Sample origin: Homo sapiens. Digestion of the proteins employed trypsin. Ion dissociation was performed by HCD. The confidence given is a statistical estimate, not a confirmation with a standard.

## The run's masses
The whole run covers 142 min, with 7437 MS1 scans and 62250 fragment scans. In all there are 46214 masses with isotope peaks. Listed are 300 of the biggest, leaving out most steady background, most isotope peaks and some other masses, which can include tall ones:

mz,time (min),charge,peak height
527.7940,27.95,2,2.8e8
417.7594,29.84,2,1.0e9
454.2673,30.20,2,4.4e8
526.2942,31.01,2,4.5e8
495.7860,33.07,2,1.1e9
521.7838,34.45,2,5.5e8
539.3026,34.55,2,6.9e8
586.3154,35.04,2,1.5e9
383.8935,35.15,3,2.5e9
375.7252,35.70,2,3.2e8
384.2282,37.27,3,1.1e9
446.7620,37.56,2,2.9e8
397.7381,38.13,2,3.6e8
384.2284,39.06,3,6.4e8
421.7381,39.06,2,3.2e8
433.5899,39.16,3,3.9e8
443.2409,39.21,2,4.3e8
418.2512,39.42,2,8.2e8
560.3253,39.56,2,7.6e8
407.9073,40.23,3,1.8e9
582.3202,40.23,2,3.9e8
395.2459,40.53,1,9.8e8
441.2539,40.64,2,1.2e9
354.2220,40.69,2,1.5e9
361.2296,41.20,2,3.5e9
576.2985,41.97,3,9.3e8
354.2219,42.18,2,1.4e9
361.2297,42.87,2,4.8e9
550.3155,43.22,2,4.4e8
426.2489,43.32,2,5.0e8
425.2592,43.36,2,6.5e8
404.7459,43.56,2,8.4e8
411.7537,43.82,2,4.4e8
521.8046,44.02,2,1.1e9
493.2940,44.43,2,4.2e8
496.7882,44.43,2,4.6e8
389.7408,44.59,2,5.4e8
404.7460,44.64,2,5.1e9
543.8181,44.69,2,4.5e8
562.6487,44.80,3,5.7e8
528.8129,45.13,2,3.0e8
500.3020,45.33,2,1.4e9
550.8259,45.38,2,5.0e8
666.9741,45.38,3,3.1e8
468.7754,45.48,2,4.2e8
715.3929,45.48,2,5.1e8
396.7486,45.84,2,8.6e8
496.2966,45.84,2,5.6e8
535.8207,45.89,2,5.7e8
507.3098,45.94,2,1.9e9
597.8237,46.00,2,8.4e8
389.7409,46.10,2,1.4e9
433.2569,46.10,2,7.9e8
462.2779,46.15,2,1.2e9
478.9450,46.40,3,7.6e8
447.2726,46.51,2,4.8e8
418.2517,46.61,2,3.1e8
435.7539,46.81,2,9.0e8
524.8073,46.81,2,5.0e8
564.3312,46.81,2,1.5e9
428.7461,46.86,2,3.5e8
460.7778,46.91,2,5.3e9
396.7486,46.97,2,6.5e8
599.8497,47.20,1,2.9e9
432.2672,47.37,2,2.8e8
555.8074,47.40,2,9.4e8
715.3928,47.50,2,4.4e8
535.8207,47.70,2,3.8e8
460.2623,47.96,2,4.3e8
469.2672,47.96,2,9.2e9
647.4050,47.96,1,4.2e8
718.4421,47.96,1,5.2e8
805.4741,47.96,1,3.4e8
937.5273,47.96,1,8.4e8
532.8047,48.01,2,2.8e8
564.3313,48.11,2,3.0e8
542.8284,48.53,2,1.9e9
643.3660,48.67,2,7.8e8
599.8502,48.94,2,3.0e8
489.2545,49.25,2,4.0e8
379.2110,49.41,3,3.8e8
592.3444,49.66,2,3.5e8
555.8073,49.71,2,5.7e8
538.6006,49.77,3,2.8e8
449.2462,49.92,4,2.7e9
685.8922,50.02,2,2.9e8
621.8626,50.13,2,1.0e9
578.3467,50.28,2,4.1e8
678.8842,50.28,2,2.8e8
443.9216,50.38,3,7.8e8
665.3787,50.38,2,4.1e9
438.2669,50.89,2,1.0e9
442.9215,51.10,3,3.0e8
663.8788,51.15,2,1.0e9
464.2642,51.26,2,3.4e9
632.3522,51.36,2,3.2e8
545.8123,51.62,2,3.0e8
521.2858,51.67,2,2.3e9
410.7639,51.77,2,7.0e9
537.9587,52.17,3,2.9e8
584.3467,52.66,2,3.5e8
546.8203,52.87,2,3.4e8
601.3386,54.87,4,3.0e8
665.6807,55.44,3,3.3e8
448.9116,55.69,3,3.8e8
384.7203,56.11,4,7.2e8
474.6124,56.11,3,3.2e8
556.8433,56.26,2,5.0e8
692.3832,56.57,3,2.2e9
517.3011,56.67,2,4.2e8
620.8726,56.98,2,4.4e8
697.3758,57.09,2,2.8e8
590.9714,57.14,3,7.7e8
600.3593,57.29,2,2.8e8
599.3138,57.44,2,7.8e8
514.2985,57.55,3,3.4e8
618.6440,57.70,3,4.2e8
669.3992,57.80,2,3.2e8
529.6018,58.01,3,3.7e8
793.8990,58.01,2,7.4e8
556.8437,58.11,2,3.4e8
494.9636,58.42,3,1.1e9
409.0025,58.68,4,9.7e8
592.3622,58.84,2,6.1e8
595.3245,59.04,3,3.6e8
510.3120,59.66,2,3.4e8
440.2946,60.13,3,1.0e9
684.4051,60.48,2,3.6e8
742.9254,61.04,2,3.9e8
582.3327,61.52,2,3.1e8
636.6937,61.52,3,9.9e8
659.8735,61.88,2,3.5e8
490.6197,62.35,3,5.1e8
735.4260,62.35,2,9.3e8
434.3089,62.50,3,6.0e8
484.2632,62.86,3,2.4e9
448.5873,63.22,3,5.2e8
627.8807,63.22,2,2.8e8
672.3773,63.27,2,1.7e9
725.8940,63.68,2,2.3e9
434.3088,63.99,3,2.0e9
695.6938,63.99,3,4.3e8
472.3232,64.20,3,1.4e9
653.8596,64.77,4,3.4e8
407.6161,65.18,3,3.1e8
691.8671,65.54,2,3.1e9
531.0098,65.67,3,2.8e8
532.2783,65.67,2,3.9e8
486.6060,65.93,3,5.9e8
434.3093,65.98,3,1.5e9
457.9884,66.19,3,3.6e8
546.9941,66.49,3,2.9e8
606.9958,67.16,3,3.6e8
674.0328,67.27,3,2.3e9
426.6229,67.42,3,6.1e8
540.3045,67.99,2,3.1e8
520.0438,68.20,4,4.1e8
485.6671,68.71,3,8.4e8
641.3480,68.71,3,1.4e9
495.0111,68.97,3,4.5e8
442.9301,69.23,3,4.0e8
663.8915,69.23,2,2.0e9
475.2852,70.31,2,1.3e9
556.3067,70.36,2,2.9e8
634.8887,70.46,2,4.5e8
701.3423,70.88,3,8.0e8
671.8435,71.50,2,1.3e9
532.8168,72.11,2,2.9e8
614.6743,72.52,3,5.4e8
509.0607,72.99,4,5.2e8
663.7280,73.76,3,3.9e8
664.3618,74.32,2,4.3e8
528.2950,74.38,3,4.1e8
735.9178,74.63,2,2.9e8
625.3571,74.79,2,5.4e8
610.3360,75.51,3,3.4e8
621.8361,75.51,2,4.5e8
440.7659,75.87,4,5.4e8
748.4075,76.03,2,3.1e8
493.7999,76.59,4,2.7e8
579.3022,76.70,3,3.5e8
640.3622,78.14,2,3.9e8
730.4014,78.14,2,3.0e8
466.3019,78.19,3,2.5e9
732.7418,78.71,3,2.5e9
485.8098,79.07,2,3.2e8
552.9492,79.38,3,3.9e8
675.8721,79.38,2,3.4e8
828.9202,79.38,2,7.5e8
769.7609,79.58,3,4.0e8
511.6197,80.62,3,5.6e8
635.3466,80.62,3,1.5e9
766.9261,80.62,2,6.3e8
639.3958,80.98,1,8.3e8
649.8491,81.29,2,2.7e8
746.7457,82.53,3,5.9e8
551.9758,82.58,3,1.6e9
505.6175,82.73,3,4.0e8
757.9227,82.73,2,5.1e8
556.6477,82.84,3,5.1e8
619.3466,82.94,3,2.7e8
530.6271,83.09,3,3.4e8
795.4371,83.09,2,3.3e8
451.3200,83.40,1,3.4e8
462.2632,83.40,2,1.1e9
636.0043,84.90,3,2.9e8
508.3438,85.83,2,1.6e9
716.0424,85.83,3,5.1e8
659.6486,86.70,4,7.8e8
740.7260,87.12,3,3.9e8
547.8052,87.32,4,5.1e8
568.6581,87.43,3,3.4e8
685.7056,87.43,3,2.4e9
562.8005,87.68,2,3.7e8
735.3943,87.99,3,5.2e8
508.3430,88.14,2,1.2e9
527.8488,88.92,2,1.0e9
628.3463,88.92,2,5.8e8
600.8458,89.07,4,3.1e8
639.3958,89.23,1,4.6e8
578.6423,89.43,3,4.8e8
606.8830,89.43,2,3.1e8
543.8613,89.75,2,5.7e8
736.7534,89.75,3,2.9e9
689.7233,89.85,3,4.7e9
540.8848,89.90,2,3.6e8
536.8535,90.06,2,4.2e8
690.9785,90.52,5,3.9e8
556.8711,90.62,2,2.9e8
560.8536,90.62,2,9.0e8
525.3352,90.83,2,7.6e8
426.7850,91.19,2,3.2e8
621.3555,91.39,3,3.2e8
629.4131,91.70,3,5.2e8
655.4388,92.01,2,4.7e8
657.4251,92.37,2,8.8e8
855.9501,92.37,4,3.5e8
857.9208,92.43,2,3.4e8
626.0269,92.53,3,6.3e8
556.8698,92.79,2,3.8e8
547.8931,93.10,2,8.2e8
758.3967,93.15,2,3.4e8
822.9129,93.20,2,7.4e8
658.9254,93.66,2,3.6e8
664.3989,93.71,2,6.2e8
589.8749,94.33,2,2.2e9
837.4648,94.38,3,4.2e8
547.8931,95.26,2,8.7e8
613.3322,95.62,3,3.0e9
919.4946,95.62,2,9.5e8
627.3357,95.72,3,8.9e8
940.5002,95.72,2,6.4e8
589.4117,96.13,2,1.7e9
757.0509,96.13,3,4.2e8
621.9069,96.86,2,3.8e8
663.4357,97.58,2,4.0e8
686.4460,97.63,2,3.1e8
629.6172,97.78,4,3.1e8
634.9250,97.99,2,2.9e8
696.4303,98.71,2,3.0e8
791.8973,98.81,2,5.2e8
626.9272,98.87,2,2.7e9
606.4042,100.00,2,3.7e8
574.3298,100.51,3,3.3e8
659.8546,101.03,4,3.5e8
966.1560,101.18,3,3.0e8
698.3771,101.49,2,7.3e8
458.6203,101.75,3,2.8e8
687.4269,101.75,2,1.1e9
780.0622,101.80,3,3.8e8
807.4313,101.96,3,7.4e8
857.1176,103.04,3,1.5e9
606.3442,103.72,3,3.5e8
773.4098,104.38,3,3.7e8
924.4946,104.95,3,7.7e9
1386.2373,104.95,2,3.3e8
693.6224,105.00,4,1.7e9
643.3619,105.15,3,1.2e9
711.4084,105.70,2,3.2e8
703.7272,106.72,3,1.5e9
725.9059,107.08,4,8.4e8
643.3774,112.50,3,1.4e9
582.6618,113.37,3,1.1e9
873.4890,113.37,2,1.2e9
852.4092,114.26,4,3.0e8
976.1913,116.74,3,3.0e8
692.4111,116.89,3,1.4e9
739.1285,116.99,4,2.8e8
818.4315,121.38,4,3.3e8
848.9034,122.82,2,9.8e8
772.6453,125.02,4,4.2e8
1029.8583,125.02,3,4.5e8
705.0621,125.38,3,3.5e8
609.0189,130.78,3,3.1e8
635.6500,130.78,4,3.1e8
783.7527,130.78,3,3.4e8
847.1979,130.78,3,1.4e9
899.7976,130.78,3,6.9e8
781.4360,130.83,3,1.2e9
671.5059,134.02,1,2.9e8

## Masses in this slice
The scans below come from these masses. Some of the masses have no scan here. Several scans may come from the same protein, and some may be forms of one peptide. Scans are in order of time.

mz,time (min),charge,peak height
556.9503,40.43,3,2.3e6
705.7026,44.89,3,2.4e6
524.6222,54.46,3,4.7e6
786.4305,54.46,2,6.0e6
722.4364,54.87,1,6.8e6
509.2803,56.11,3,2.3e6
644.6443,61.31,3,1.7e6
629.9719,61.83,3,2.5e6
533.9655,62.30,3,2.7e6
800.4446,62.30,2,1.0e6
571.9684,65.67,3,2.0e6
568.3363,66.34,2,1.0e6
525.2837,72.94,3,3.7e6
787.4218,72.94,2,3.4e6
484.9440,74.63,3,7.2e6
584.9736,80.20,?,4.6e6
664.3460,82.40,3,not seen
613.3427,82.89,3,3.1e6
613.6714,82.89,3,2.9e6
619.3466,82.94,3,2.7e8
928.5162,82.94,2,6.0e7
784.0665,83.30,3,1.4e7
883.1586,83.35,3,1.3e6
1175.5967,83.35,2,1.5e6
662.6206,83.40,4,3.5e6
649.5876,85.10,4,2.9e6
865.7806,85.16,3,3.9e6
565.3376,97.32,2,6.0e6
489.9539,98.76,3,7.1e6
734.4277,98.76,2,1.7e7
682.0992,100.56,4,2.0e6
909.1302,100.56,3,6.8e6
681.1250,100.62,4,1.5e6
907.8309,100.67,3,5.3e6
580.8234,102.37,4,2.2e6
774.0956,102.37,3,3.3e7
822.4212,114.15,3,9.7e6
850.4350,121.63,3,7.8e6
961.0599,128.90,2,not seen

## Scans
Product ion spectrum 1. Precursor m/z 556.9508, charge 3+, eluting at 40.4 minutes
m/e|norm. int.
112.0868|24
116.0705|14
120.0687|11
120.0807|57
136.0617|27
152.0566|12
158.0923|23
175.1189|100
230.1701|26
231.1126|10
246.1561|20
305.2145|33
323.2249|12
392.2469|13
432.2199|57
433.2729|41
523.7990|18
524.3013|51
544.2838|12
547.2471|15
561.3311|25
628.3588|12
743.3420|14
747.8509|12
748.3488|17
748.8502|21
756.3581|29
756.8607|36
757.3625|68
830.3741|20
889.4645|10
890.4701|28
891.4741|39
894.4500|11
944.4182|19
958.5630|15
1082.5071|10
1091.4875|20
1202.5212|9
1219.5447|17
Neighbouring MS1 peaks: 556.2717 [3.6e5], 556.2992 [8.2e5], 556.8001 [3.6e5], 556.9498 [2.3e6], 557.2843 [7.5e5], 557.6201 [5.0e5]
Ion assignments:
175.1189 y1
432.2199 y3
547.2471 y4
433.2729 b1
561.3311 b2
158.0923 y1-NH3
743.3420 y6-NH3
830.3741 y7-NH3
944.4182 y8-NH3
1091.4875 y9-NH3
1219.5447 y10-NH3
112.0868 imm(R-NH3)
120.0807 imm(F)
305.2145 intact tag
Top candidate: (tmtpro)-QQFNSGRDQER (high, 99%)

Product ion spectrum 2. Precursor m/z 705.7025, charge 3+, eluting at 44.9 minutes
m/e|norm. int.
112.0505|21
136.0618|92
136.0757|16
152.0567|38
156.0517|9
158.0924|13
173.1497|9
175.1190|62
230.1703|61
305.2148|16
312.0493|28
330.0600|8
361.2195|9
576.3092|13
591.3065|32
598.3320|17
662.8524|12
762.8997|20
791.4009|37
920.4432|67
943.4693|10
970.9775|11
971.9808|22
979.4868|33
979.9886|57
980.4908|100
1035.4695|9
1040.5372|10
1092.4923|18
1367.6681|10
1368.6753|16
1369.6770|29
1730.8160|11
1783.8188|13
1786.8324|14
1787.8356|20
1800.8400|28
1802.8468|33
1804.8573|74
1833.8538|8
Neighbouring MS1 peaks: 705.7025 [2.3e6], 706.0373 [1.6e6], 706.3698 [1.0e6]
Ion assignments:
175.1190 y1
361.2195 y3
576.3092 y5
791.4009 y7
920.4432 y8
1035.4695 y9
1092.4923 y10
762.8997 y11++
591.3065 b3
598.3320 b6++
662.8524 b7++
158.0924 y1-NH3
305.2148 intact tag
Top candidate: (tmtpro)-GNDK(tmtpro)GDESQSQSVR (high, 99%)

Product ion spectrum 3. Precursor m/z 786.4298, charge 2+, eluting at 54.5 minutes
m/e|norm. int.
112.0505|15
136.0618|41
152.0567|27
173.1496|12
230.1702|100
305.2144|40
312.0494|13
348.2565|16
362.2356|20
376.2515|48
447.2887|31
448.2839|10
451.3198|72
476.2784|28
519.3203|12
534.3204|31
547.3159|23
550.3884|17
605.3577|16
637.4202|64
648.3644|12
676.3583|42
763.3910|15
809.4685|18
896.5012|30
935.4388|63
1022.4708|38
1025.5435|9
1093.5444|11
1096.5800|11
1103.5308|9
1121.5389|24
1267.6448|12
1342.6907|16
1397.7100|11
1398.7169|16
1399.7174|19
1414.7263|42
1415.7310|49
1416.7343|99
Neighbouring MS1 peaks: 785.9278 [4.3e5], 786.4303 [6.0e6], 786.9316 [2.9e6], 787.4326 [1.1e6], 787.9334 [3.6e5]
Ion assignments:
451.3198 y1
550.3884 y2
637.4202 y3
809.4685 y5
896.5012 y6
1025.5435 y7
1096.5800 y8
362.2356 b1
476.2784 b2
547.3159 b3
676.3583 b4
763.3910 b5
935.4388 b7
1022.4708 b8
1121.5389 b9
1103.5308 b9-H2O
448.2839 a2
519.3203 a3
648.3644 a4
1093.5444 a9
305.2144 intact tag
Top candidate: (tmtpro)-GNAESGDSVK(tmtpro) (high, 99%)

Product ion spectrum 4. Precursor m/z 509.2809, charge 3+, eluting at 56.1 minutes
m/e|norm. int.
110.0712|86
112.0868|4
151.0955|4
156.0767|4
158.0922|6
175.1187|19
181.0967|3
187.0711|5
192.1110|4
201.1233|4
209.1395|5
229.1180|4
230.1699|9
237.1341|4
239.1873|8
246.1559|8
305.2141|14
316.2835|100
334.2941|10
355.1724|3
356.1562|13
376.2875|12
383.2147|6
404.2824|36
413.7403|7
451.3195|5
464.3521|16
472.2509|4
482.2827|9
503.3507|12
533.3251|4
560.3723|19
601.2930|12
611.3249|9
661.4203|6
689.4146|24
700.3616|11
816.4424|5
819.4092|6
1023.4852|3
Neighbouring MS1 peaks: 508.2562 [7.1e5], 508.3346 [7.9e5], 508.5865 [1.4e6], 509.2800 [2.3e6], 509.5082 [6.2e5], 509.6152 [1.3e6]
Ion assignments:
175.1187 y1
404.2824 b1
533.3251 b2
689.4146 b3
158.0922 y1-NH3
819.4092 y6-H2O
376.2875 a1
661.4203 a3
112.0868 imm(R-NH3)
305.2141 intact tag
Top candidate: (tmtpro)-VEREQEYIR (very low, 35%)

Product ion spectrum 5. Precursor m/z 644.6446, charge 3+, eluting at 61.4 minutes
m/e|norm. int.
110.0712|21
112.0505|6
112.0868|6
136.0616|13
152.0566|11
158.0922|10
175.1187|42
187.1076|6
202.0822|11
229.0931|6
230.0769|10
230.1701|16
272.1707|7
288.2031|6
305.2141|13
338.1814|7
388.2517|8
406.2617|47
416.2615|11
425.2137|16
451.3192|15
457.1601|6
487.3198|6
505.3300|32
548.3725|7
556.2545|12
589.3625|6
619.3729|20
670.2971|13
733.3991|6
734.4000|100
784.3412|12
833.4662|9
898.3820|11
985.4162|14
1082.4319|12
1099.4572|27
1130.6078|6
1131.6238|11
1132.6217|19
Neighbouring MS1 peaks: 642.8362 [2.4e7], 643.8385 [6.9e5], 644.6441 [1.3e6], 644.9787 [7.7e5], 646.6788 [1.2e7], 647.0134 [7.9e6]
Ion assignments:
175.1187 y1
338.1814 y2
425.2137 y3
556.2545 y4
670.2971 y5
784.3412 y6
898.3820 y7
985.4162 y8
1099.4572 y9
406.2617 b1
505.3300 b2
619.3729 b3
734.4000 b4
833.4662 b5
158.0922 y1-NH3
1082.4319 y9-NH3
487.3198 b2-H2O
202.0822 internal NS
229.0931 internal NN
230.0769 internal ND
112.0868 imm(R-NH3)
305.2141 intact tag
Top candidate: (tmtpro)-TVNDVNSNNNMSYR (high, 99%)

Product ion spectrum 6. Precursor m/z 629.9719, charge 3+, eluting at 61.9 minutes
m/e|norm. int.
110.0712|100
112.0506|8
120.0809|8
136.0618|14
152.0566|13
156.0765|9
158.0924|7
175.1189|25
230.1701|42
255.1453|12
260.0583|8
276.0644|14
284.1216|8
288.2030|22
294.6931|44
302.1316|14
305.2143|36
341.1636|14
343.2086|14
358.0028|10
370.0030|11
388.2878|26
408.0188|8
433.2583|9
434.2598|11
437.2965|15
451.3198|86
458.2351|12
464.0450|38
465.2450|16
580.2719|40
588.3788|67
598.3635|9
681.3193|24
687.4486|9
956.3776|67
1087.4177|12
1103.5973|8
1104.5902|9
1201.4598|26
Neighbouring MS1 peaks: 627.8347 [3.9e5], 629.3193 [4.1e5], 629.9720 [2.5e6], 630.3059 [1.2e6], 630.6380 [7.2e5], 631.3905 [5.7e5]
Ion assignments:
451.3198 y1
588.3788 y2
294.6931 y2++
687.4486 y3
465.2450 b1
580.2719 b2
681.3193 b3
956.3776 b5
1087.4177 b6
1201.4598 b7
276.0644 internal C(cam)D
110.0712 imm(H)
305.2143 intact tag
Top candidate: (tmtpro)-C(cam)DTC(cam)DMNVHK(tmtpro) (high, 99%)

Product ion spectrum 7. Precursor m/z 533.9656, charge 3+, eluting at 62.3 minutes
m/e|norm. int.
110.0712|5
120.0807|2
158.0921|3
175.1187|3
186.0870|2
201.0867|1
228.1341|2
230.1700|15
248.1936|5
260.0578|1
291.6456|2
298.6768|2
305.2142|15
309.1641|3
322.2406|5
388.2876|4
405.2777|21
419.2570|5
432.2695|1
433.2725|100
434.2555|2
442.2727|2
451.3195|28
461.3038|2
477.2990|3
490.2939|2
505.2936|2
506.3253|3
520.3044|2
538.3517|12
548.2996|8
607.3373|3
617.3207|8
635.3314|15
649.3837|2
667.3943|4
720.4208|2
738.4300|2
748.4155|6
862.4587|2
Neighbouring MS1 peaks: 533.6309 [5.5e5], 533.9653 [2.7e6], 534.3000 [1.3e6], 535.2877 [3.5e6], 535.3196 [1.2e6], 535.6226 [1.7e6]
Ion assignments:
451.3195 y1
538.3517 y2
667.3943 y3
738.4300 y4
419.2570 b1
548.2996 b2
635.3314 b3
748.4155 b4
862.4587 b5
649.3837 y3-H2O
720.4208 y4-H2O
617.3207 b3-H2O
520.3044 a2
607.3373 a3
305.2142 intact tag
Top candidate: (tmtpro)-NESLNAESK(tmtpro) (high, 99%)

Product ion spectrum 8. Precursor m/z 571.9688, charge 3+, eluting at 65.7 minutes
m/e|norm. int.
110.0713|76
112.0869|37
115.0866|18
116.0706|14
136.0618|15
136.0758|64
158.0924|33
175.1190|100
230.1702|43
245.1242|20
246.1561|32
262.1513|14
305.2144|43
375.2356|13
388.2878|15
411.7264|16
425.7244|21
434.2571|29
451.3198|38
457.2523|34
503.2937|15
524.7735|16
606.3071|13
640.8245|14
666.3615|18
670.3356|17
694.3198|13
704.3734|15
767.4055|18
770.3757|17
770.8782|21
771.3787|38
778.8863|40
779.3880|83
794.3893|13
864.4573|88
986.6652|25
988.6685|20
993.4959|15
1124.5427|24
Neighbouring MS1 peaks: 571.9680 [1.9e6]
Ion assignments:
175.1190 y1
262.1513 y2
375.2356 y3
503.2937 y4
666.3615 y5
767.4055 y6
864.4573 y7
993.4959 y8
1124.5427 y9
640.8245 y10++
434.2571 b1
425.7244 b4++
524.7735 b6++
606.3071 b7++
670.3356 b8++
158.0924 y1-NH3
245.1242 y2-NH3
704.3734 b3-NH3
112.0869 imm(R-NH3)
136.0758 imm(Y)
305.2144 intact tag
Top candidate: (tmtpro)-ERMEPTYQLSR (high, 99%)

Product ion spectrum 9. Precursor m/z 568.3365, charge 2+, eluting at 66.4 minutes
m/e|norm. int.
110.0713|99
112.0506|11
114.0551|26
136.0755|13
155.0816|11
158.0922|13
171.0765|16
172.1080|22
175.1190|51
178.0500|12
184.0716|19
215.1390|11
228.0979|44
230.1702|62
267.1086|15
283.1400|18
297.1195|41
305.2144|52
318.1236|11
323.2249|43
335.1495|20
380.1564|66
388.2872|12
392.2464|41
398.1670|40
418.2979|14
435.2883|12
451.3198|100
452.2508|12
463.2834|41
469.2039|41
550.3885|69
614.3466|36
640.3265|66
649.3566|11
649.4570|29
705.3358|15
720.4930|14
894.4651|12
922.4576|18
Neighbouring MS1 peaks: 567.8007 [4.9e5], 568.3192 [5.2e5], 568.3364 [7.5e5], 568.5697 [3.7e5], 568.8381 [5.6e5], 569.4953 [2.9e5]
Ion assignments:
451.3198 y1
550.3885 y2
649.4570 y3
720.4930 y4
114.0551 b1
228.0979 b2
297.1195 b3-H2O
398.1670 b4-H2O
469.2039 b5-H2O
305.2144 intact tag
Top candidate: (ac)-ANSTAVVK(tmtpro) (high, 99%)

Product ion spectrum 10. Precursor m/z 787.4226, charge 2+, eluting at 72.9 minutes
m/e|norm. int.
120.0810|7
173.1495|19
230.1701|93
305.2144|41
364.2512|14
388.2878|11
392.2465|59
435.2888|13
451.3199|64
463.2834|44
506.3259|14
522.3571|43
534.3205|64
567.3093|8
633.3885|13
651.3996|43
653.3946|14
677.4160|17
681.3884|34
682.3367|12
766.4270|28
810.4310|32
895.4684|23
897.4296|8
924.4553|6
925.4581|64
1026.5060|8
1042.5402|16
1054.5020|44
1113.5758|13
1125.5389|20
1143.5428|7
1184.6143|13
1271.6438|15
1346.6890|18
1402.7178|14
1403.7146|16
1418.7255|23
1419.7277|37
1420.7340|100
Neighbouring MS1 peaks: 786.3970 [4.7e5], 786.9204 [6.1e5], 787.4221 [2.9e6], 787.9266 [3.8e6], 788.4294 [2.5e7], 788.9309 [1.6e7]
Ion assignments:
451.3199 y1
677.4160 y3
567.3093 b2
682.3367 b3
897.4296 b5
120.0810 imm(F)
305.2144 intact tag
Top candidate: (tmtpro)-FDDTNPEK(tmtpro) (fairly high, 90%)

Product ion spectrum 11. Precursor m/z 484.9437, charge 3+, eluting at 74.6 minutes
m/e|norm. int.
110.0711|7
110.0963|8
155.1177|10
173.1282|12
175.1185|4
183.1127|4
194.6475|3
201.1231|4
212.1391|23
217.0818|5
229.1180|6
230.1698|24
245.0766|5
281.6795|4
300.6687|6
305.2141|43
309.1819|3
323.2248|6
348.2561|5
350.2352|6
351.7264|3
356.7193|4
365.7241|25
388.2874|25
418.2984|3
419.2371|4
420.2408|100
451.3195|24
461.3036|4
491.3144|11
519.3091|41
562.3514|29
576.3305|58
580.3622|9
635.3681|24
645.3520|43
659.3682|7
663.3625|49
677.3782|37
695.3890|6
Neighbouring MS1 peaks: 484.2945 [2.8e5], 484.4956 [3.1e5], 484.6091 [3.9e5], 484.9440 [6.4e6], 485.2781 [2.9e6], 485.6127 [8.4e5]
Ion assignments: nothing assigned
Top candidate: no confident match

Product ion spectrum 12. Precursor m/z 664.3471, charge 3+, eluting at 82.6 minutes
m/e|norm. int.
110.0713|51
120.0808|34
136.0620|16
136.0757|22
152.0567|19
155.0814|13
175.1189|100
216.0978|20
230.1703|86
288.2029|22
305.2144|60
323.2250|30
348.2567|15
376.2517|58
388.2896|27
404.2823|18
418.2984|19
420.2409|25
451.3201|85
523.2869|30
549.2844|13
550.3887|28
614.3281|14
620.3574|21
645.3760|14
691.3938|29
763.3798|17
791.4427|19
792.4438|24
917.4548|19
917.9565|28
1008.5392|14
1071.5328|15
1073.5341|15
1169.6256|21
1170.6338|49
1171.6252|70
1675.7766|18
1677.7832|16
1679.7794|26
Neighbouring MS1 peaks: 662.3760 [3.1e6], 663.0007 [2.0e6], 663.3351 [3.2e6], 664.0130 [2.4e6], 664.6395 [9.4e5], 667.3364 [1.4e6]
Ion assignments:
175.1189 y1
614.3281 y7++
420.2409 b1
549.2844 b2
763.3798 b4
620.3574 a3
305.2144 intact tag
Top candidate: (tmtpro)-DEVDSLMC(cam)EK(tmtpro)R selected as M+1 (low, 60%)

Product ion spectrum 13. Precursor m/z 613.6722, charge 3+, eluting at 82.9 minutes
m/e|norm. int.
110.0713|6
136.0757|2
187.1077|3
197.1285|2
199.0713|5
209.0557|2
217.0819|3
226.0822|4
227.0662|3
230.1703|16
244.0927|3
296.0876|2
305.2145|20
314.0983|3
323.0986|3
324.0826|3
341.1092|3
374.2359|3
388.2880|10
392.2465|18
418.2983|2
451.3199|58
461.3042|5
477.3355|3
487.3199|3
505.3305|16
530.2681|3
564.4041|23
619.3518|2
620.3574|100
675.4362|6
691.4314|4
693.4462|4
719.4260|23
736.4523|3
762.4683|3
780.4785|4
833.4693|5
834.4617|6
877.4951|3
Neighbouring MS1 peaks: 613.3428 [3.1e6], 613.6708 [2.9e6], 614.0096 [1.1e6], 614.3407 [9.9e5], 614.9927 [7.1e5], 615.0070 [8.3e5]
Ion assignments:
451.3199 y1
564.4041 y2
693.4462 y3
780.4785 y4
392.2465 b1
505.3305 b2
620.3574 b3
719.4260 b4
833.4693 b5
675.4362 y3-H2O
762.4683 y4-H2O
877.4951 y5-H2O
487.3199 b2-H2O
477.3355 a2
691.4314 a4
199.0713 internal Q(-nh3)D-CO
217.0819 internal SE
226.0822 internal NQ(-nh3)
227.0662 internal Q(-nh3)D
296.0876 internal Q(-nh3)DS-H2O
314.0983 internal Q(-nh3)DS
341.1092 internal NQ(-nh3)D
305.2145 intact tag
Top candidate: (tmtpro)-SLDVNQ(-nh3)DSELK(tmtpro) (medium, 70%); or (tmtpro)-SLDVN(-nh3)QDSELK(tmtpro) (very low, 5%)

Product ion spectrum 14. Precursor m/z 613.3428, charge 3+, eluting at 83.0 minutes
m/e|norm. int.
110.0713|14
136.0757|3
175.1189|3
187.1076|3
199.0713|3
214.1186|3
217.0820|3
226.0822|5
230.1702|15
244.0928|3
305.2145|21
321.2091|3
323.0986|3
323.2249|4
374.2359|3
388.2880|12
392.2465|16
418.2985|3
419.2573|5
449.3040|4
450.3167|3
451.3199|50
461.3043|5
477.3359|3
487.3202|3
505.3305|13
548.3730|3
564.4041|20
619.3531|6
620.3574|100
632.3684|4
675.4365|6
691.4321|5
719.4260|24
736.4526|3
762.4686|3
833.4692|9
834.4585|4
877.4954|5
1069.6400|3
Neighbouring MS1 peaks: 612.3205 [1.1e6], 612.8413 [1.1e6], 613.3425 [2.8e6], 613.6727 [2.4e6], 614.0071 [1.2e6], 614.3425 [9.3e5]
Ion assignments:
451.3199 y1
564.4041 y2
675.4365 y3
762.4686 y4
877.4954 y5
392.2465 b1
505.3305 b2
620.3574 b3
719.4260 b4
833.4692 b5
487.3202 b2-H2O
477.3359 a2
691.4321 a4
199.0713 internal SE(-h2o)
214.1186 internal VN
244.0928 internal QD
305.2145 intact tag
Top candidate: (tmtpro)-SLDVNQDSE(-h2o)LK(tmtpro) (low, 55%); or (tmtpro)-SLDVNQDS(-h2o)ELK(tmtpro) (very low, 25%); or (tmtpro)-SLDVNQD(-h2o)SELK(tmtpro) (very low, 10%)

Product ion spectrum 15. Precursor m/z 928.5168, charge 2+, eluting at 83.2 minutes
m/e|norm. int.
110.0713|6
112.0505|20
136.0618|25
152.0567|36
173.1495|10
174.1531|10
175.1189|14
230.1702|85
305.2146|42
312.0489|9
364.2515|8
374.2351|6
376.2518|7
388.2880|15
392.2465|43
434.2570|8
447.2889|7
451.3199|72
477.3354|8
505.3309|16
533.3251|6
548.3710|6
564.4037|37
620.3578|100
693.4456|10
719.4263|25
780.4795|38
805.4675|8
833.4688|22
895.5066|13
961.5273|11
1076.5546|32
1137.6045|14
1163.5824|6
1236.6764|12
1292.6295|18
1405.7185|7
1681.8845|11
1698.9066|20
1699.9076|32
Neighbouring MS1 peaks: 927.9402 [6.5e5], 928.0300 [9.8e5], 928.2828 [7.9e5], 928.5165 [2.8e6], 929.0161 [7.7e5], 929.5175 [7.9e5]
Ion assignments:
451.3199 y1
564.4037 y2
693.4456 y3
780.4795 y4
895.5066 y5
1137.6045 y7
1236.6764 y8
392.2465 b1
505.3309 b2
620.3578 b3
719.4263 b4
833.4688 b5
961.5273 b6
1076.5546 b7
1163.5824 b8
1292.6295 b9
1405.7185 b10
364.2515 a1
477.3354 a2
305.2146 intact tag
Top candidate: (tmtpro)-SLDVNQDSELK(tmtpro) (high, 99%)

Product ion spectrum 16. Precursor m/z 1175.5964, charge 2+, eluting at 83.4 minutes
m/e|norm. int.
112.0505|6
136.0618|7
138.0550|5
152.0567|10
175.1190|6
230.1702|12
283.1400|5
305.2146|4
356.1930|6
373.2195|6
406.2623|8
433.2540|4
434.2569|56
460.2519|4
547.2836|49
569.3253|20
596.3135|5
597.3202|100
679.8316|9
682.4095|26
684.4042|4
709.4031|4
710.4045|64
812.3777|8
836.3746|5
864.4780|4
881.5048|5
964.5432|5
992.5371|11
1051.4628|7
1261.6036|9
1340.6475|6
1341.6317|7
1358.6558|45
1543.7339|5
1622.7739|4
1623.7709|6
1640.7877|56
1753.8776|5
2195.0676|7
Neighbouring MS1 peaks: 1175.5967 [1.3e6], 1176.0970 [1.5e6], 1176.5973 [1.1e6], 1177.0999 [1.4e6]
Ion assignments:
175.1190 y1
373.2195 y3
460.2519 y4
547.2836 y5
836.3746 y8
1051.4628 y10
1261.6036 y12
1358.6558 y13
679.8316 y13++
1543.7339 y15
1640.7877 y16
1753.8776 y17
434.2569 b1
597.3202 b2
710.4045 b3
864.4780 b5
992.5371 b6
356.1930 y3-NH3
1340.6475 y13-H2O
1341.6317 y13-NH3
1622.7739 y16-H2O
1623.7709 y16-NH3
812.3777 y16-NH3++
406.2623 a1
569.3253 a2
682.4095 a3
964.5432 a6
283.1400 internal PGQ
305.2146 intact tag
Top candidate: (tmtpro)-EYIPGQPPLSQSSDSSPTR (high, 99%)

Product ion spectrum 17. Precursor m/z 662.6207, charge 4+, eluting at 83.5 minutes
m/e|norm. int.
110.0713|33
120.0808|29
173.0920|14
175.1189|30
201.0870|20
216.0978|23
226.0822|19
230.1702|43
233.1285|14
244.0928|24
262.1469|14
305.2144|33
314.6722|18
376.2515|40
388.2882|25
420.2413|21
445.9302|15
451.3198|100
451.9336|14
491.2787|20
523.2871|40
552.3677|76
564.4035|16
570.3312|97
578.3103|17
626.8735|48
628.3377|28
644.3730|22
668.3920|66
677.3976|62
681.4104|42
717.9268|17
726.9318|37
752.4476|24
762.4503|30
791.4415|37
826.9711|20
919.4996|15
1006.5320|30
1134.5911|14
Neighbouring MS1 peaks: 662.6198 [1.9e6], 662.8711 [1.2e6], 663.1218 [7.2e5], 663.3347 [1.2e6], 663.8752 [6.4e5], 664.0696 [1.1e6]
Ion assignments:
451.3198 y1
552.3677 y2
681.4104 y3
752.4476 y4
420.2413 b1
578.3103 b3
570.3312 b5++
626.8735 b6++
677.3976 b7++
726.9318 b8++
762.4503 b9++
826.9711 b10++
668.3920 b7-H2O++
717.9268 b8-H2O++
173.0920 internal AE-CO
201.0870 internal AE
216.0978 internal EN-CO
226.0822 internal EN-H2O
244.0928 internal EN
305.2144 intact tag
Top candidate: (tmtpro)-DTGEK(tmtpro)LTVAENEAETK(tmtpro) (high, 99%)
Probably co-isolated: (tmtpro)-AM(ox)SQDGASQFQEVIR (3+), giving y1 175.1189, b2 523.2871, y5 644.3730, y6 791.4415, y7 919.4996, y8 1006.5320, y10 1134.5911

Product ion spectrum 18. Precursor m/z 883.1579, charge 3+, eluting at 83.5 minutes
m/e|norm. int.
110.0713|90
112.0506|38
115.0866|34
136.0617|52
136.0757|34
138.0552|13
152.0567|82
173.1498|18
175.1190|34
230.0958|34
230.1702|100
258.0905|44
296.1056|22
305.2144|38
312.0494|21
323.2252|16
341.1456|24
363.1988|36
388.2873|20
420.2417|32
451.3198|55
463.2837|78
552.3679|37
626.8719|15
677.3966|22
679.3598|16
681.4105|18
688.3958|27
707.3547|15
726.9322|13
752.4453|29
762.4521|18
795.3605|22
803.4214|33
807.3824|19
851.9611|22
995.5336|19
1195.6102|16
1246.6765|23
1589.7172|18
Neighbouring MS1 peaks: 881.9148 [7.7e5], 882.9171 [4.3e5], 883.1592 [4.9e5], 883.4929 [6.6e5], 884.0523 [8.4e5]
Same neutral mass as scan 17, in a different charge state and at about the same time. Shared peaks include scan 17's b6++, b7++, b8++, b9++, y1, y2, y3 and y4.
Ion assignments:
451.3198 y1
552.3679 y2
681.4105 y3
752.4453 y4
995.5336 y6
1195.6102 y8
420.2417 b1
707.3547 b4
626.8719 b6++
677.3966 b7++
726.9322 b8++
762.4521 b9++
679.3598 a4
305.2144 intact tag
Top candidate: (tmtpro)-DTGEK(tmtpro)LTVAENEAETK(tmtpro) (high, 99%)

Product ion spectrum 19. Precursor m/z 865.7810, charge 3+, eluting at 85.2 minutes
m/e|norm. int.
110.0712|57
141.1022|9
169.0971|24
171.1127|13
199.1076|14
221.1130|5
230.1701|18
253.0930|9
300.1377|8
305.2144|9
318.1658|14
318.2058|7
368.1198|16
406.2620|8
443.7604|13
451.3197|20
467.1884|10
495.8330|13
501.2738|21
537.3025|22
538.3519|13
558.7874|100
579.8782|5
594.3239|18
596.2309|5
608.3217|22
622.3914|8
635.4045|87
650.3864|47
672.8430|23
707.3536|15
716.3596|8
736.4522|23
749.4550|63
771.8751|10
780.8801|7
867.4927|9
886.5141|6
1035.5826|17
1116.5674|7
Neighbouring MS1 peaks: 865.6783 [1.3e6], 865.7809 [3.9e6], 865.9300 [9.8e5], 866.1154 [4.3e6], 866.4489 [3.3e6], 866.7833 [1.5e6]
Ion assignments:
451.3197 y1
538.3519 y2
635.4045 y3
318.2058 y3++
736.4522 y4
867.4927 y5
1035.5826 y7
406.2620 b1
537.3025 b2
650.3864 b3
749.4550 b4
886.5141 b5
443.7604 b5++
501.2738 b6++
1116.5674 b7
558.7874 b7++
608.3217 b8++
672.8430 b9++
716.3596 b10++
780.8801 b11++
707.3536 b10-H2O++
771.8751 b11-H2O++
622.3914 a3
141.1022 internal PA-CO
169.0971 internal PA
171.1127 internal TP-CO
199.1076 internal TP
253.0930 internal HD
300.1377 internal PAM
368.1198 internal HDD
467.1884 internal VHDD
110.0712 imm(H)
305.2144 intact tag
Top candidate: (tmtpro)-TMIVHDDVESEPAMTPSK(tmtpro) (high, 99%)

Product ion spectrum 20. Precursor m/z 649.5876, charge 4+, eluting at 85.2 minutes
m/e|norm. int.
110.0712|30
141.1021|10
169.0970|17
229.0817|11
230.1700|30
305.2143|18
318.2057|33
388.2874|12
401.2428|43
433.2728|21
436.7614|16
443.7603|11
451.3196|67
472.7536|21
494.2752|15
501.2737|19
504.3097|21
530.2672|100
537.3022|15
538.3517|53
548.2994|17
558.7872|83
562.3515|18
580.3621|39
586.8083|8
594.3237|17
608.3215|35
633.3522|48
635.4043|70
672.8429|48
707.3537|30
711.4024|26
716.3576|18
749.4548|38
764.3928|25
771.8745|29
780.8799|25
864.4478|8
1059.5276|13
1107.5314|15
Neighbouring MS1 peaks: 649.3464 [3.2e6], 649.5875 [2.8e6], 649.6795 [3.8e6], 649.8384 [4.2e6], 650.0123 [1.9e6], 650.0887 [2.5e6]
Same neutral mass as scan 19, in a different charge state and at about the same time. Recurring here: that scan's b8++, b9++, b10++, b11++, y1, y2, y3 and y3++.
Ion assignments:
451.3196 y1
538.3517 y2
635.4043 y3
318.2057 y3++
537.3022 b2
749.4548 b4
443.7603 b5++
501.2737 b6++
558.7872 b7++
608.3215 b8++
672.8429 b9++
716.3576 b10++
780.8799 b11++
707.3537 b10-H2O++
771.8745 b11-H2O++
141.1021 internal PA-CO
169.0970 internal PA
110.0712 imm(H)
305.2143 intact tag
Top candidate: (tmtpro)-TMIVHDDVESEPAMTPSK(tmtpro) (high, 99%)

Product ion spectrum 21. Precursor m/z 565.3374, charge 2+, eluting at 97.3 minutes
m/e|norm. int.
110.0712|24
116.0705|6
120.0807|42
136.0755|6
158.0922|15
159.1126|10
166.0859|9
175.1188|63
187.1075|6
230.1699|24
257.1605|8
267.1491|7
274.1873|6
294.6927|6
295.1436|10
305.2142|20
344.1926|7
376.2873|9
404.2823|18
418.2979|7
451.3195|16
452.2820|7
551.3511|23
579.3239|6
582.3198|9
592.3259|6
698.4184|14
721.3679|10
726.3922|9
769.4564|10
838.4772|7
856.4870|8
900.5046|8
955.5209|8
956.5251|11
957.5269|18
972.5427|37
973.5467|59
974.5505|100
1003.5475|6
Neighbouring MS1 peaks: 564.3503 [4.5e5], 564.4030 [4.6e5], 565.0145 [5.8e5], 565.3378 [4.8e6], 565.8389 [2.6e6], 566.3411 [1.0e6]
Ion assignments:
175.1188 y1
274.1873 y2
579.3239 y5
726.3922 y6
404.2823 b1
551.3511 b2
698.4184 b3
769.4564 b4
856.4870 b5
158.0922 y1-NH3
257.1605 y2-NH3
344.1926 y3-NH3
838.4772 b5-H2O
376.2873 a1
120.0807 imm(F)
305.2142 intact tag
Top candidate: (tmtpro)-VFFASVR (high, 99%)

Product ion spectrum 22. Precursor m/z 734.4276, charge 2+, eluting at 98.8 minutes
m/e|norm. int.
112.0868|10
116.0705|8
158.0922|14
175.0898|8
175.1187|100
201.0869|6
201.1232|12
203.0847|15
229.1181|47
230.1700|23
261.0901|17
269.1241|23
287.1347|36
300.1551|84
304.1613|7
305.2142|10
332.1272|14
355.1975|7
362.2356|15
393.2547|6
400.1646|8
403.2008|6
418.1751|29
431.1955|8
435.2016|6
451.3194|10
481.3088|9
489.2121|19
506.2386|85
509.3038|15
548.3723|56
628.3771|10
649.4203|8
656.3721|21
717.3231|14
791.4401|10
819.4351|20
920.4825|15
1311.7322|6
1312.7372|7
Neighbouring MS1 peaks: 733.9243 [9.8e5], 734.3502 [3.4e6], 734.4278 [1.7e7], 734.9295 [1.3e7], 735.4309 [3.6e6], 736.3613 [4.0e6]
Ion assignments:
451.3194 y1
548.3723 y2
649.4203 y3
362.2356 b1
509.3038 b2
656.3721 b3
819.4351 b4
920.4825 b5
481.3088 a2
628.3771 a3
791.4401 a4
305.2142 intact tag
Top candidate: (tmtpro)-GFFYTPK(tmtpro) (high, 99%)

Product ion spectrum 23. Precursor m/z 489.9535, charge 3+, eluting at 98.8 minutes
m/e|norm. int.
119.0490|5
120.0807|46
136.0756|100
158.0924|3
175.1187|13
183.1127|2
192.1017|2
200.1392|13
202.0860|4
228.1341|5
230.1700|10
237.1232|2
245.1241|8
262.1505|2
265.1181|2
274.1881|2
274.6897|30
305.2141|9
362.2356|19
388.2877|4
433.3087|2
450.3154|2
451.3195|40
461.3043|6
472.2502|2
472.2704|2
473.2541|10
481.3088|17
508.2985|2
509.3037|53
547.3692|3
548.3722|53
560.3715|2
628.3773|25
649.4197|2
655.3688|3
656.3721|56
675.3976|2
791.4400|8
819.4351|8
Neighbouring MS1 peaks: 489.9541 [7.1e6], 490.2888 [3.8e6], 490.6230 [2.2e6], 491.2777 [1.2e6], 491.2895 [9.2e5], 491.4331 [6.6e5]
Same neutral mass as scan 22, at another charge and at about the same time. Recurring here: that scan's b1, b2, b3, b4, y1, y2 and y3.
Ion assignments:
451.3195 y1
548.3722 y2
274.6897 y2++
649.4197 y3
362.2356 b1
509.3037 b2
656.3721 b3
819.4351 b4
433.3087 y1-H2O
481.3088 a2
628.3773 a3
791.4400 a4
237.1232 internal YT-CO
265.1181 internal YT
120.0807 imm(F)
136.0756 imm(Y)
305.2141 intact tag
Top candidate: (tmtpro)-GFFYTPK(tmtpro) (high, 98%)

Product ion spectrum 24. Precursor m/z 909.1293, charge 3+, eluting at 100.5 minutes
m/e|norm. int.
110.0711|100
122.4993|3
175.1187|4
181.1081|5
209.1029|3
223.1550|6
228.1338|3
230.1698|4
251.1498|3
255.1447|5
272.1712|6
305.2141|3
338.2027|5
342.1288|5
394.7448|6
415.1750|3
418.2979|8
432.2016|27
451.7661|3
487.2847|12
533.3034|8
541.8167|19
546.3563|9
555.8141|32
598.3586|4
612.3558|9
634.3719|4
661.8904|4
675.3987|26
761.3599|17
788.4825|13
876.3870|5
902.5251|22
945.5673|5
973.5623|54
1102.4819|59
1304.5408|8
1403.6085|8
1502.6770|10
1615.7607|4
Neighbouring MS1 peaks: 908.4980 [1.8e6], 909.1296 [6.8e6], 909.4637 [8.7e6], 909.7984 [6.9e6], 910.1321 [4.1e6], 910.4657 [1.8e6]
Ion assignments:
175.1187 y1
272.1712 y2
432.2016 y3
761.3599 y6
876.3870 y7
1102.4819 y9
1304.5408 y11
1403.6085 y12
1502.6770 y13
1615.7607 y14
418.2979 b1
546.3563 b2
675.3987 b3
788.4825 b4
902.5251 b5
973.5623 b6
555.8141 b7++
612.3558 b8++
661.8904 b9++
255.1447 y2-NH3
415.1750 y3-NH3
945.5673 a6
181.1081 internal AH-CO
209.1029 internal AH
223.1550 internal HI-CO
228.1338 internal LN
251.1498 internal HI
342.1288 internal DPE
110.0711 imm(H)
305.2141 intact tag
Top candidate: (tmtpro)-LQELNAHIVVSDPEDITDC(cam)PR (high, 99%)

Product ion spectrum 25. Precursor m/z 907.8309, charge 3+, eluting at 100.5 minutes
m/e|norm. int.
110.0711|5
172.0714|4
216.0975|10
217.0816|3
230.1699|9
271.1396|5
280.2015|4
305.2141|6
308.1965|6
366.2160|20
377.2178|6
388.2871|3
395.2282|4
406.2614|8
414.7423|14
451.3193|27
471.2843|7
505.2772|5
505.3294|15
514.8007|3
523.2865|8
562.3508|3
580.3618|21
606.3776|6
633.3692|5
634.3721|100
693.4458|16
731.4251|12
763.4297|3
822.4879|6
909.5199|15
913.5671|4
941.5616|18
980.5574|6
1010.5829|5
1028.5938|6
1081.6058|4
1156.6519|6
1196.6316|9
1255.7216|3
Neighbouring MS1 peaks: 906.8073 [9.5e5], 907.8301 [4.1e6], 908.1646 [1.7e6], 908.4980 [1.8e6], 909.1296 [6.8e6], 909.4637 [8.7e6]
Ion assignments:
451.3193 y1
580.3618 y2
693.4458 y3
822.4879 y4
909.5199 y5
980.5574 y6
1081.6058 y7
1196.6316 y8
406.2614 b1
505.3294 b2
634.3721 b3
731.4251 b4
941.5616 b6
1028.5938 b7
1156.6519 b8
1255.7216 b9
562.3508 y2-H2O
1010.5829 b7-H2O
606.3776 a3
913.5671 a6
172.0714 internal GN
216.0975 internal SQ
217.0816 internal DT
271.1396 internal VGN
308.1965 internal PPI
395.2282 internal PPIS
523.2865 internal PPISQ
305.2141 intact tag
Top candidate: (tmtpro)-TVEPPISQVGNVDTASELEK(tmtpro) (high, 99%)

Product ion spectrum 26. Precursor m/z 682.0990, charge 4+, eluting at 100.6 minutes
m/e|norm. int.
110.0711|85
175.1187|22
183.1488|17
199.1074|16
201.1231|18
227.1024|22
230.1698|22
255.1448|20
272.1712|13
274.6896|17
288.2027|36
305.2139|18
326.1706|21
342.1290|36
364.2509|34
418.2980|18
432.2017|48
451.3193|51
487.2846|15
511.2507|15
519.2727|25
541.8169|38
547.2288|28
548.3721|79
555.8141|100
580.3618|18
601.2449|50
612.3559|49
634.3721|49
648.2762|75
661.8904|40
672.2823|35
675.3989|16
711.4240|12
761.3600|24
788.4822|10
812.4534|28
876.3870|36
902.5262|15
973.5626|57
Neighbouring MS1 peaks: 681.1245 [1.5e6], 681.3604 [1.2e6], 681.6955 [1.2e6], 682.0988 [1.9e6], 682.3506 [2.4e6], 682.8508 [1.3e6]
Same neutral mass as scan 24, in a different charge state and at about the same time. The peaks in common include that scan's b7++, b8++, b9++, y1, y2, y3, y6 and y7.
Ion assignments:
175.1187 y1
272.1712 y2
432.2017 y3
547.2288 y4
648.2762 y5
761.3600 y6
876.3870 y7
418.2980 b1
675.3989 b3
788.4822 b4
902.5262 b5
973.5626 b6
555.8141 b7++
612.3559 b8++
661.8904 b9++
711.4240 b10++
812.4534 b12++
255.1448 y2-NH3
199.1074 internal PE-CO
227.1024 internal PE
342.1290 internal DPE
110.0711 imm(H)
305.2139 intact tag
Top candidate: (tmtpro)-LQELNAHIVVSDPEDITDC(cam)PR (high, 99%)

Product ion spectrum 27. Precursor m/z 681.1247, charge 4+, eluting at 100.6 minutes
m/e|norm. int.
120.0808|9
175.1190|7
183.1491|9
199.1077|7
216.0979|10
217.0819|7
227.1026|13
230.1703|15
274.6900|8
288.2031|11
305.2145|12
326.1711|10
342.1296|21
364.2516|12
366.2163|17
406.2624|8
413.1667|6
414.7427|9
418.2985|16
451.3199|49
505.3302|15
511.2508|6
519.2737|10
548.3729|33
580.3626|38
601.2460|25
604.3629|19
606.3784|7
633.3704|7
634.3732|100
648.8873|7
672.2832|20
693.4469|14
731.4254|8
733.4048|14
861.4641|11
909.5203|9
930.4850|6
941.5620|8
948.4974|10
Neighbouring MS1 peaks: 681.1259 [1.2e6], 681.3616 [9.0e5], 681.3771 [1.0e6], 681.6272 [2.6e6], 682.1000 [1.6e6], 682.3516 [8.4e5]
Same neutral mass as scan 25, in a different charge state and at about the same time. The peaks in common include that scan's b2, b3, b4, b6, y1, y2, y3 and y5.
Ion assignments:
451.3199 y1
580.3626 y2
693.4469 y3
909.5203 y5
406.2624 b1
505.3302 b2
634.3732 b3
731.4254 b4
941.5620 b6
606.3784 a3
199.1077 internal EP-CO
216.0979 internal SQ
217.0819 internal DT
227.1026 internal EP
326.1711 internal VEP
305.2145 intact tag
Top candidate: (tmtpro)-TVEPPISQVGNVDTASELEK(tmtpro) (fairly high, 90%)

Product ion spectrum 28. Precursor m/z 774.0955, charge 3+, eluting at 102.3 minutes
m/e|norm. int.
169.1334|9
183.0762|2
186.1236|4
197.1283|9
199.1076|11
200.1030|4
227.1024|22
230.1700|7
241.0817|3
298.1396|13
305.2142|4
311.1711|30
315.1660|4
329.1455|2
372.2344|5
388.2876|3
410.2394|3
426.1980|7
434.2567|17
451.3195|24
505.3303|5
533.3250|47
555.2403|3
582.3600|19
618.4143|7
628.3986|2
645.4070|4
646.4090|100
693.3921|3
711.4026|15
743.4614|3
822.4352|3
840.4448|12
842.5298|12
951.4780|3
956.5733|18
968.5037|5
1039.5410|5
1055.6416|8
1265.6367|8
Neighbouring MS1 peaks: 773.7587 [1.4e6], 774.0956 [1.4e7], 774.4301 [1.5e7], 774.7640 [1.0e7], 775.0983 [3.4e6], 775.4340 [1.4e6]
Ion assignments:
451.3195 y1
582.3600 y2
711.4026 y3
840.4448 y4
968.5037 y5
1039.5410 y6
1265.6367 y8
434.2567 b1
533.3250 b2
646.4090 b3
743.4614 b4
842.5298 b5
956.5733 b6
1055.6416 b7
693.3921 y3-H2O
822.4352 y4-H2O
951.4780 y5-NH3
628.3986 b3-H2O
505.3303 a2
618.4143 a3
169.1334 internal PV-CO
197.1283 internal PV
199.1076 internal PE-CO
200.1030 internal AQ
227.1024 internal PE
298.1396 internal PEA
311.1711 internal PVN
329.1455 internal EAQ
410.2394 internal PVNV
426.1980 internal PEAQ
555.2403 internal PEAQE
305.2142 intact tag
Top candidate: (tmtpro)-EVIPVNVPEAQEEMK(tmtpro) (high, 99%)

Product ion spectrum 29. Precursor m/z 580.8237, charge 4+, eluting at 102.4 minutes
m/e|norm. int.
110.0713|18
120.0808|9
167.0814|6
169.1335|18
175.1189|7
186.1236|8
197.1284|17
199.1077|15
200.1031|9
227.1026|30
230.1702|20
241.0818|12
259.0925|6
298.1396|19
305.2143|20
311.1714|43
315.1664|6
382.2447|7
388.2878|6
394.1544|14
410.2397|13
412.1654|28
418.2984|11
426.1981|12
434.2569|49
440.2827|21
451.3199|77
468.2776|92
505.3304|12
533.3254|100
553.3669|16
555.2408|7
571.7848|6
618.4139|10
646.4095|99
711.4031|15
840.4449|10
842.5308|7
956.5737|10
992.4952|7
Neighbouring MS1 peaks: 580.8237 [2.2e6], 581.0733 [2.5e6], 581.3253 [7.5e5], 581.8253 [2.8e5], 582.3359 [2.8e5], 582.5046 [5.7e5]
Same neutral mass as scan 28, at another charge and at about the same time. Shared peaks include that scan's b1, b2, b3, b5, b6, y1, y3 and y4.
Ion assignments:
451.3199 y1
711.4031 y3
840.4449 y4
434.2569 b1
533.3254 b2
646.4095 b3
842.5308 b5
956.5737 b6
505.3304 a2
618.4139 a3
169.1335 internal PV-CO
197.1284 internal PV
199.1077 internal PE-CO
200.1031 internal AQ
227.1026 internal PE
241.0818 internal EE-H2O
259.0925 internal EE
298.1396 internal PEA
311.1714 internal PVN
410.2397 internal PVNV
426.1981 internal PEAQ
555.2408 internal PEAQE
305.2143 intact tag
Top candidate: (tmtpro)-EVIPVNVPEAQEEMK(tmtpro) (high, 99%)

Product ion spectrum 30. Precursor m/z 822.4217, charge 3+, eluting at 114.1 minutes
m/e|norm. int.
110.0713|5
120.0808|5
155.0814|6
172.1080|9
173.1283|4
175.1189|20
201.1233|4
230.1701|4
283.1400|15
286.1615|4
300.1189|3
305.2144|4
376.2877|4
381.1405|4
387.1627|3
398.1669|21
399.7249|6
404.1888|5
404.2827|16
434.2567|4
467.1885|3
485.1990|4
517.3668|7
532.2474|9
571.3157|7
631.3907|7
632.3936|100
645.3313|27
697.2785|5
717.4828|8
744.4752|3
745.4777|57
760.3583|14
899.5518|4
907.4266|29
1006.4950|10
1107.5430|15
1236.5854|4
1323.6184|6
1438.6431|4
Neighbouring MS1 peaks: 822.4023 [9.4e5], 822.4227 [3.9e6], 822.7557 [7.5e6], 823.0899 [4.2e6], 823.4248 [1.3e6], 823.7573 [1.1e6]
Ion assignments:
175.1189 y1
404.1888 y3
532.2474 y4
645.3313 y5
760.3583 y6
907.4266 y7
1006.4950 y8
1107.5430 y9
1236.5854 y10
1323.6184 y11
1438.6431 y12
404.2827 b1
517.3668 b2
632.3936 b3
745.4777 b4
899.5518 b6
387.1627 y3-NH3
376.2877 a1
717.4828 a4
155.0814 internal PG
173.1283 internal TV-CO
201.1233 internal TV
283.1400 internal PGQ
398.1669 internal PGQD
485.1990 internal PGQDS
120.0808 imm(F)
305.2144 intact tag
Top candidate: (tmtpro)-VLDIPGQDSETVFDIQNDR (high, 99%)

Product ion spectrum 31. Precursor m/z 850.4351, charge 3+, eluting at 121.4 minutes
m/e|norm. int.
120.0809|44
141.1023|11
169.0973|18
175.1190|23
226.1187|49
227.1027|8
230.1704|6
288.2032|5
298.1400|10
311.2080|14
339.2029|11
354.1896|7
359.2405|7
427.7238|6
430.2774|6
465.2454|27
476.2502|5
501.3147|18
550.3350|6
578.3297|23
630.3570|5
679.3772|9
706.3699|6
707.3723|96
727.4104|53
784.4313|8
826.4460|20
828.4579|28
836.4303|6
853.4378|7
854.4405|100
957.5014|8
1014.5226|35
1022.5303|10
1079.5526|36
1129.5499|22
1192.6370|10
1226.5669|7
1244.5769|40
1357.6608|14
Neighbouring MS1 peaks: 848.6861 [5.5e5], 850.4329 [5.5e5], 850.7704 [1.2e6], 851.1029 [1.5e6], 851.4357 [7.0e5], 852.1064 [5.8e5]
Ion assignments:
175.1190 y1
288.2032 y2
359.2405 y3
430.2774 y4
501.3147 y5
630.3570 y6
727.4104 y7
828.4579 y8
957.5014 y9
1014.5226 y10
1129.5499 y11
1244.5769 y12
1357.6608 y13
465.2454 b1
578.3297 b2
707.3723 b3
854.4405 b4
1022.5303 b6
1079.5526 b7
1192.6370 b8
1226.5669 y12-H2O
836.4303 b4-H2O
550.3350 a2
679.3772 a3
826.4460 a4
141.1023 internal PA-CO
169.0973 internal PA
226.1187 internal PAG
227.1027 internal PE
298.1400 internal PEA
339.2029 internal PAGL
120.0809 imm(F)
Top candidate: (tmtpro)-C(cam)IEFPAGLIDDGETPEAAALR (high, 99%)

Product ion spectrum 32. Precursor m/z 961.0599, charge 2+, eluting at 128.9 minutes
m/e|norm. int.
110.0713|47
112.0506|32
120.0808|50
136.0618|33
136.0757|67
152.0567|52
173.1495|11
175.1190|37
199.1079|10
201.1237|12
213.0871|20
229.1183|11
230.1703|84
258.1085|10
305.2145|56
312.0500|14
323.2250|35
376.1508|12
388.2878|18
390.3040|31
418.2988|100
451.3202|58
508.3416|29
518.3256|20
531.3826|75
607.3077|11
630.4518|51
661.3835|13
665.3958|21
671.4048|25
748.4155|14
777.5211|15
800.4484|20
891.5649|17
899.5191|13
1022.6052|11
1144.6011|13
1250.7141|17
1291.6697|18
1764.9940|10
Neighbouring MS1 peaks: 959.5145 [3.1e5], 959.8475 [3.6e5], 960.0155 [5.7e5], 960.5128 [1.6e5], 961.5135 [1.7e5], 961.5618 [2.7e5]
Ion assignments:
451.3202 y1
508.3416 y2
671.4048 y3
800.4484 y4
899.5191 y5
1144.6011 y8
1291.6697 y9
418.2988 b1
531.3826 b2
630.4518 b3
777.5211 b4
891.5649 b6
1022.6052 b7
1250.7141 b9
390.3040 a1
201.1237 internal VE-CO
229.1183 internal VE
120.0808 imm(F)
136.0757 imm(Y)
305.2145 intact tag
Top candidate: (tmtpro)-LLVFGGMVEYGK(tmtpro) (high, 99%)

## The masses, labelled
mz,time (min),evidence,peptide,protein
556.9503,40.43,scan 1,(tmtpro)-QQFNSGRDQER,SCAF4
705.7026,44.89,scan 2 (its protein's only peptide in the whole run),(tmtpro)-GNDK(tmtpro)GDESQSQSVR,TOE1 (rests on one peptide)
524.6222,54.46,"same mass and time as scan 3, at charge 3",(tmtpro)-GNAESGDSVK(tmtpro),SCAF4
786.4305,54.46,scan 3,(tmtpro)-GNAESGDSVK(tmtpro),SCAF4
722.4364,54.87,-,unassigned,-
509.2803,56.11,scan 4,(tmtpro)-VEREQEYIR (only a guess),"MAP4K4, if the peptide is right"
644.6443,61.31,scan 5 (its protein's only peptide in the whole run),(tmtpro)-TVNDVNSNNNMSYR,ATF7IP (rests on one peptide)
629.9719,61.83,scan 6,(tmtpro)-C(cam)DTC(cam)DMNVHK(tmtpro),PRKCA
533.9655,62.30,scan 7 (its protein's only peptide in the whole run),(tmtpro)-NESLNAESK(tmtpro),UBR7 (rests on one peptide)
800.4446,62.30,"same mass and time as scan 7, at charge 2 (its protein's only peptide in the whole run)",(tmtpro)-NESLNAESK(tmtpro),UBR7 (rests on one peptide)
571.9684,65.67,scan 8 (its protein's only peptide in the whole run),(tmtpro)-ERMEPTYQLSR,STXBP2 (rests on one peptide)
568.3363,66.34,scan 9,(ac)-ANSTAVVK(tmtpro),TAF12
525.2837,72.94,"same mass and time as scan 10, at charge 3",(tmtpro)-FDDTNPEK(tmtpro),EPRS1 (or a close relative)
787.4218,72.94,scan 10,(tmtpro)-FDDTNPEK(tmtpro),EPRS1 (or a close relative)
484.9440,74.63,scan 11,unassigned,-
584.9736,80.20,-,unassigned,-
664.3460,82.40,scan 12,(tmtpro)-DEVDSLMC(cam)EK(tmtpro)R selected as M+1 (uncertain),"PKN2, if the peptide is right"
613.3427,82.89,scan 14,(tmtpro)-SLDVNQDSE(-h2o)LK(tmtpro) (site uncertain),S100A13
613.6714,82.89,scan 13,(tmtpro)-SLDVNQ(-nh3)DSELK(tmtpro) (uncertain),"S100A13, if the peptide is right"
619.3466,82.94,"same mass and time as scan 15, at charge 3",(tmtpro)-SLDVNQDSELK(tmtpro),S100A13
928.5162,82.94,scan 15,(tmtpro)-SLDVNQDSELK(tmtpro),S100A13
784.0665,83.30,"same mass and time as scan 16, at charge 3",(tmtpro)-EYIPGQPPLSQSSDSSPTR,EPRS1
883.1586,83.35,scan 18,(tmtpro)-DTGEK(tmtpro)LTVAENEAETK(tmtpro),EPRS1
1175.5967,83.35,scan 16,(tmtpro)-EYIPGQPPLSQSSDSSPTR,EPRS1
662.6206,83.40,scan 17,(tmtpro)-DTGEK(tmtpro)LTVAENEAETK(tmtpro),EPRS1
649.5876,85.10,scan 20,(tmtpro)-TMIVHDDVESEPAMTPSK(tmtpro),MAP4K4
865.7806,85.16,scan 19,(tmtpro)-TMIVHDDVESEPAMTPSK(tmtpro),MAP4K4
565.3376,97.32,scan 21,(tmtpro)-VFFASVR,MAP4K4 (or a close relative)
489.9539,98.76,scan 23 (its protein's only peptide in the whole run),(tmtpro)-GFFYTPK(tmtpro),INS-IGF2 (or a close relative) (rests on one peptide)
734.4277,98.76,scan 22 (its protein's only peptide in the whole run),(tmtpro)-GFFYTPK(tmtpro),INS-IGF2 (or a close relative) (rests on one peptide)
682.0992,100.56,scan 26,(tmtpro)-LQELNAHIVVSDPEDITDC(cam)PR,PKN2
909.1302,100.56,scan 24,(tmtpro)-LQELNAHIVVSDPEDITDC(cam)PR,PKN2
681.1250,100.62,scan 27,(tmtpro)-TVEPPISQVGNVDTASELEK(tmtpro),SCAF4
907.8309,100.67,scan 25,(tmtpro)-TVEPPISQVGNVDTASELEK(tmtpro),SCAF4
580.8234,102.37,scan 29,(tmtpro)-EVIPVNVPEAQEEMK(tmtpro),EPRS1
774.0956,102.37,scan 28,(tmtpro)-EVIPVNVPEAQEEMK(tmtpro),EPRS1
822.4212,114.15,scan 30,(tmtpro)-VLDIPGQDSETVFDIQNDR,PKN2
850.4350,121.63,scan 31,(tmtpro)-C(cam)IEFPAGLIDDGETPEAAALR,NUDT5
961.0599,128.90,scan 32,(tmtpro)-LLVFGGMVEYGK(tmtpro),HCFC1

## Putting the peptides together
- Scans 1, 3, 25 and 27: 3 peptides of SR-related and CTD-associated factor 4 (SCAF4, O95104). These scans cover residues 794-803, 989-999 and 1092-1111 of its 1147 residues.
- Scans 10, 16, 17, 18, 28 and 29: 4 peptides of Bifunctional glutamate/proline--tRNA ligase (EPRS1, P07814). These scans cover residues 236-243, 514-528, 871-889 and 1385-1400 of its 1512 residues. 1 of the peptides could also come from a close relative.
- Scans 19, 20 and 21: 2 peptides of Mitogen-activated protein kinase kinase kinase kinase 4 (MAP4K4, O95819). These scans cover residues 814-831 and 1213-1219 of its 1239 residues. 1 of the peptides could also come from a close relative. Scan 4 may belong here too.
- Scans 24, 26 and 30: 2 peptides of Serine/threonine-protein kinase N2 (PKN2, Q16513). These scans cover residues 100-120 and 595-613 of its 984 residues. Scan 12 may belong here too.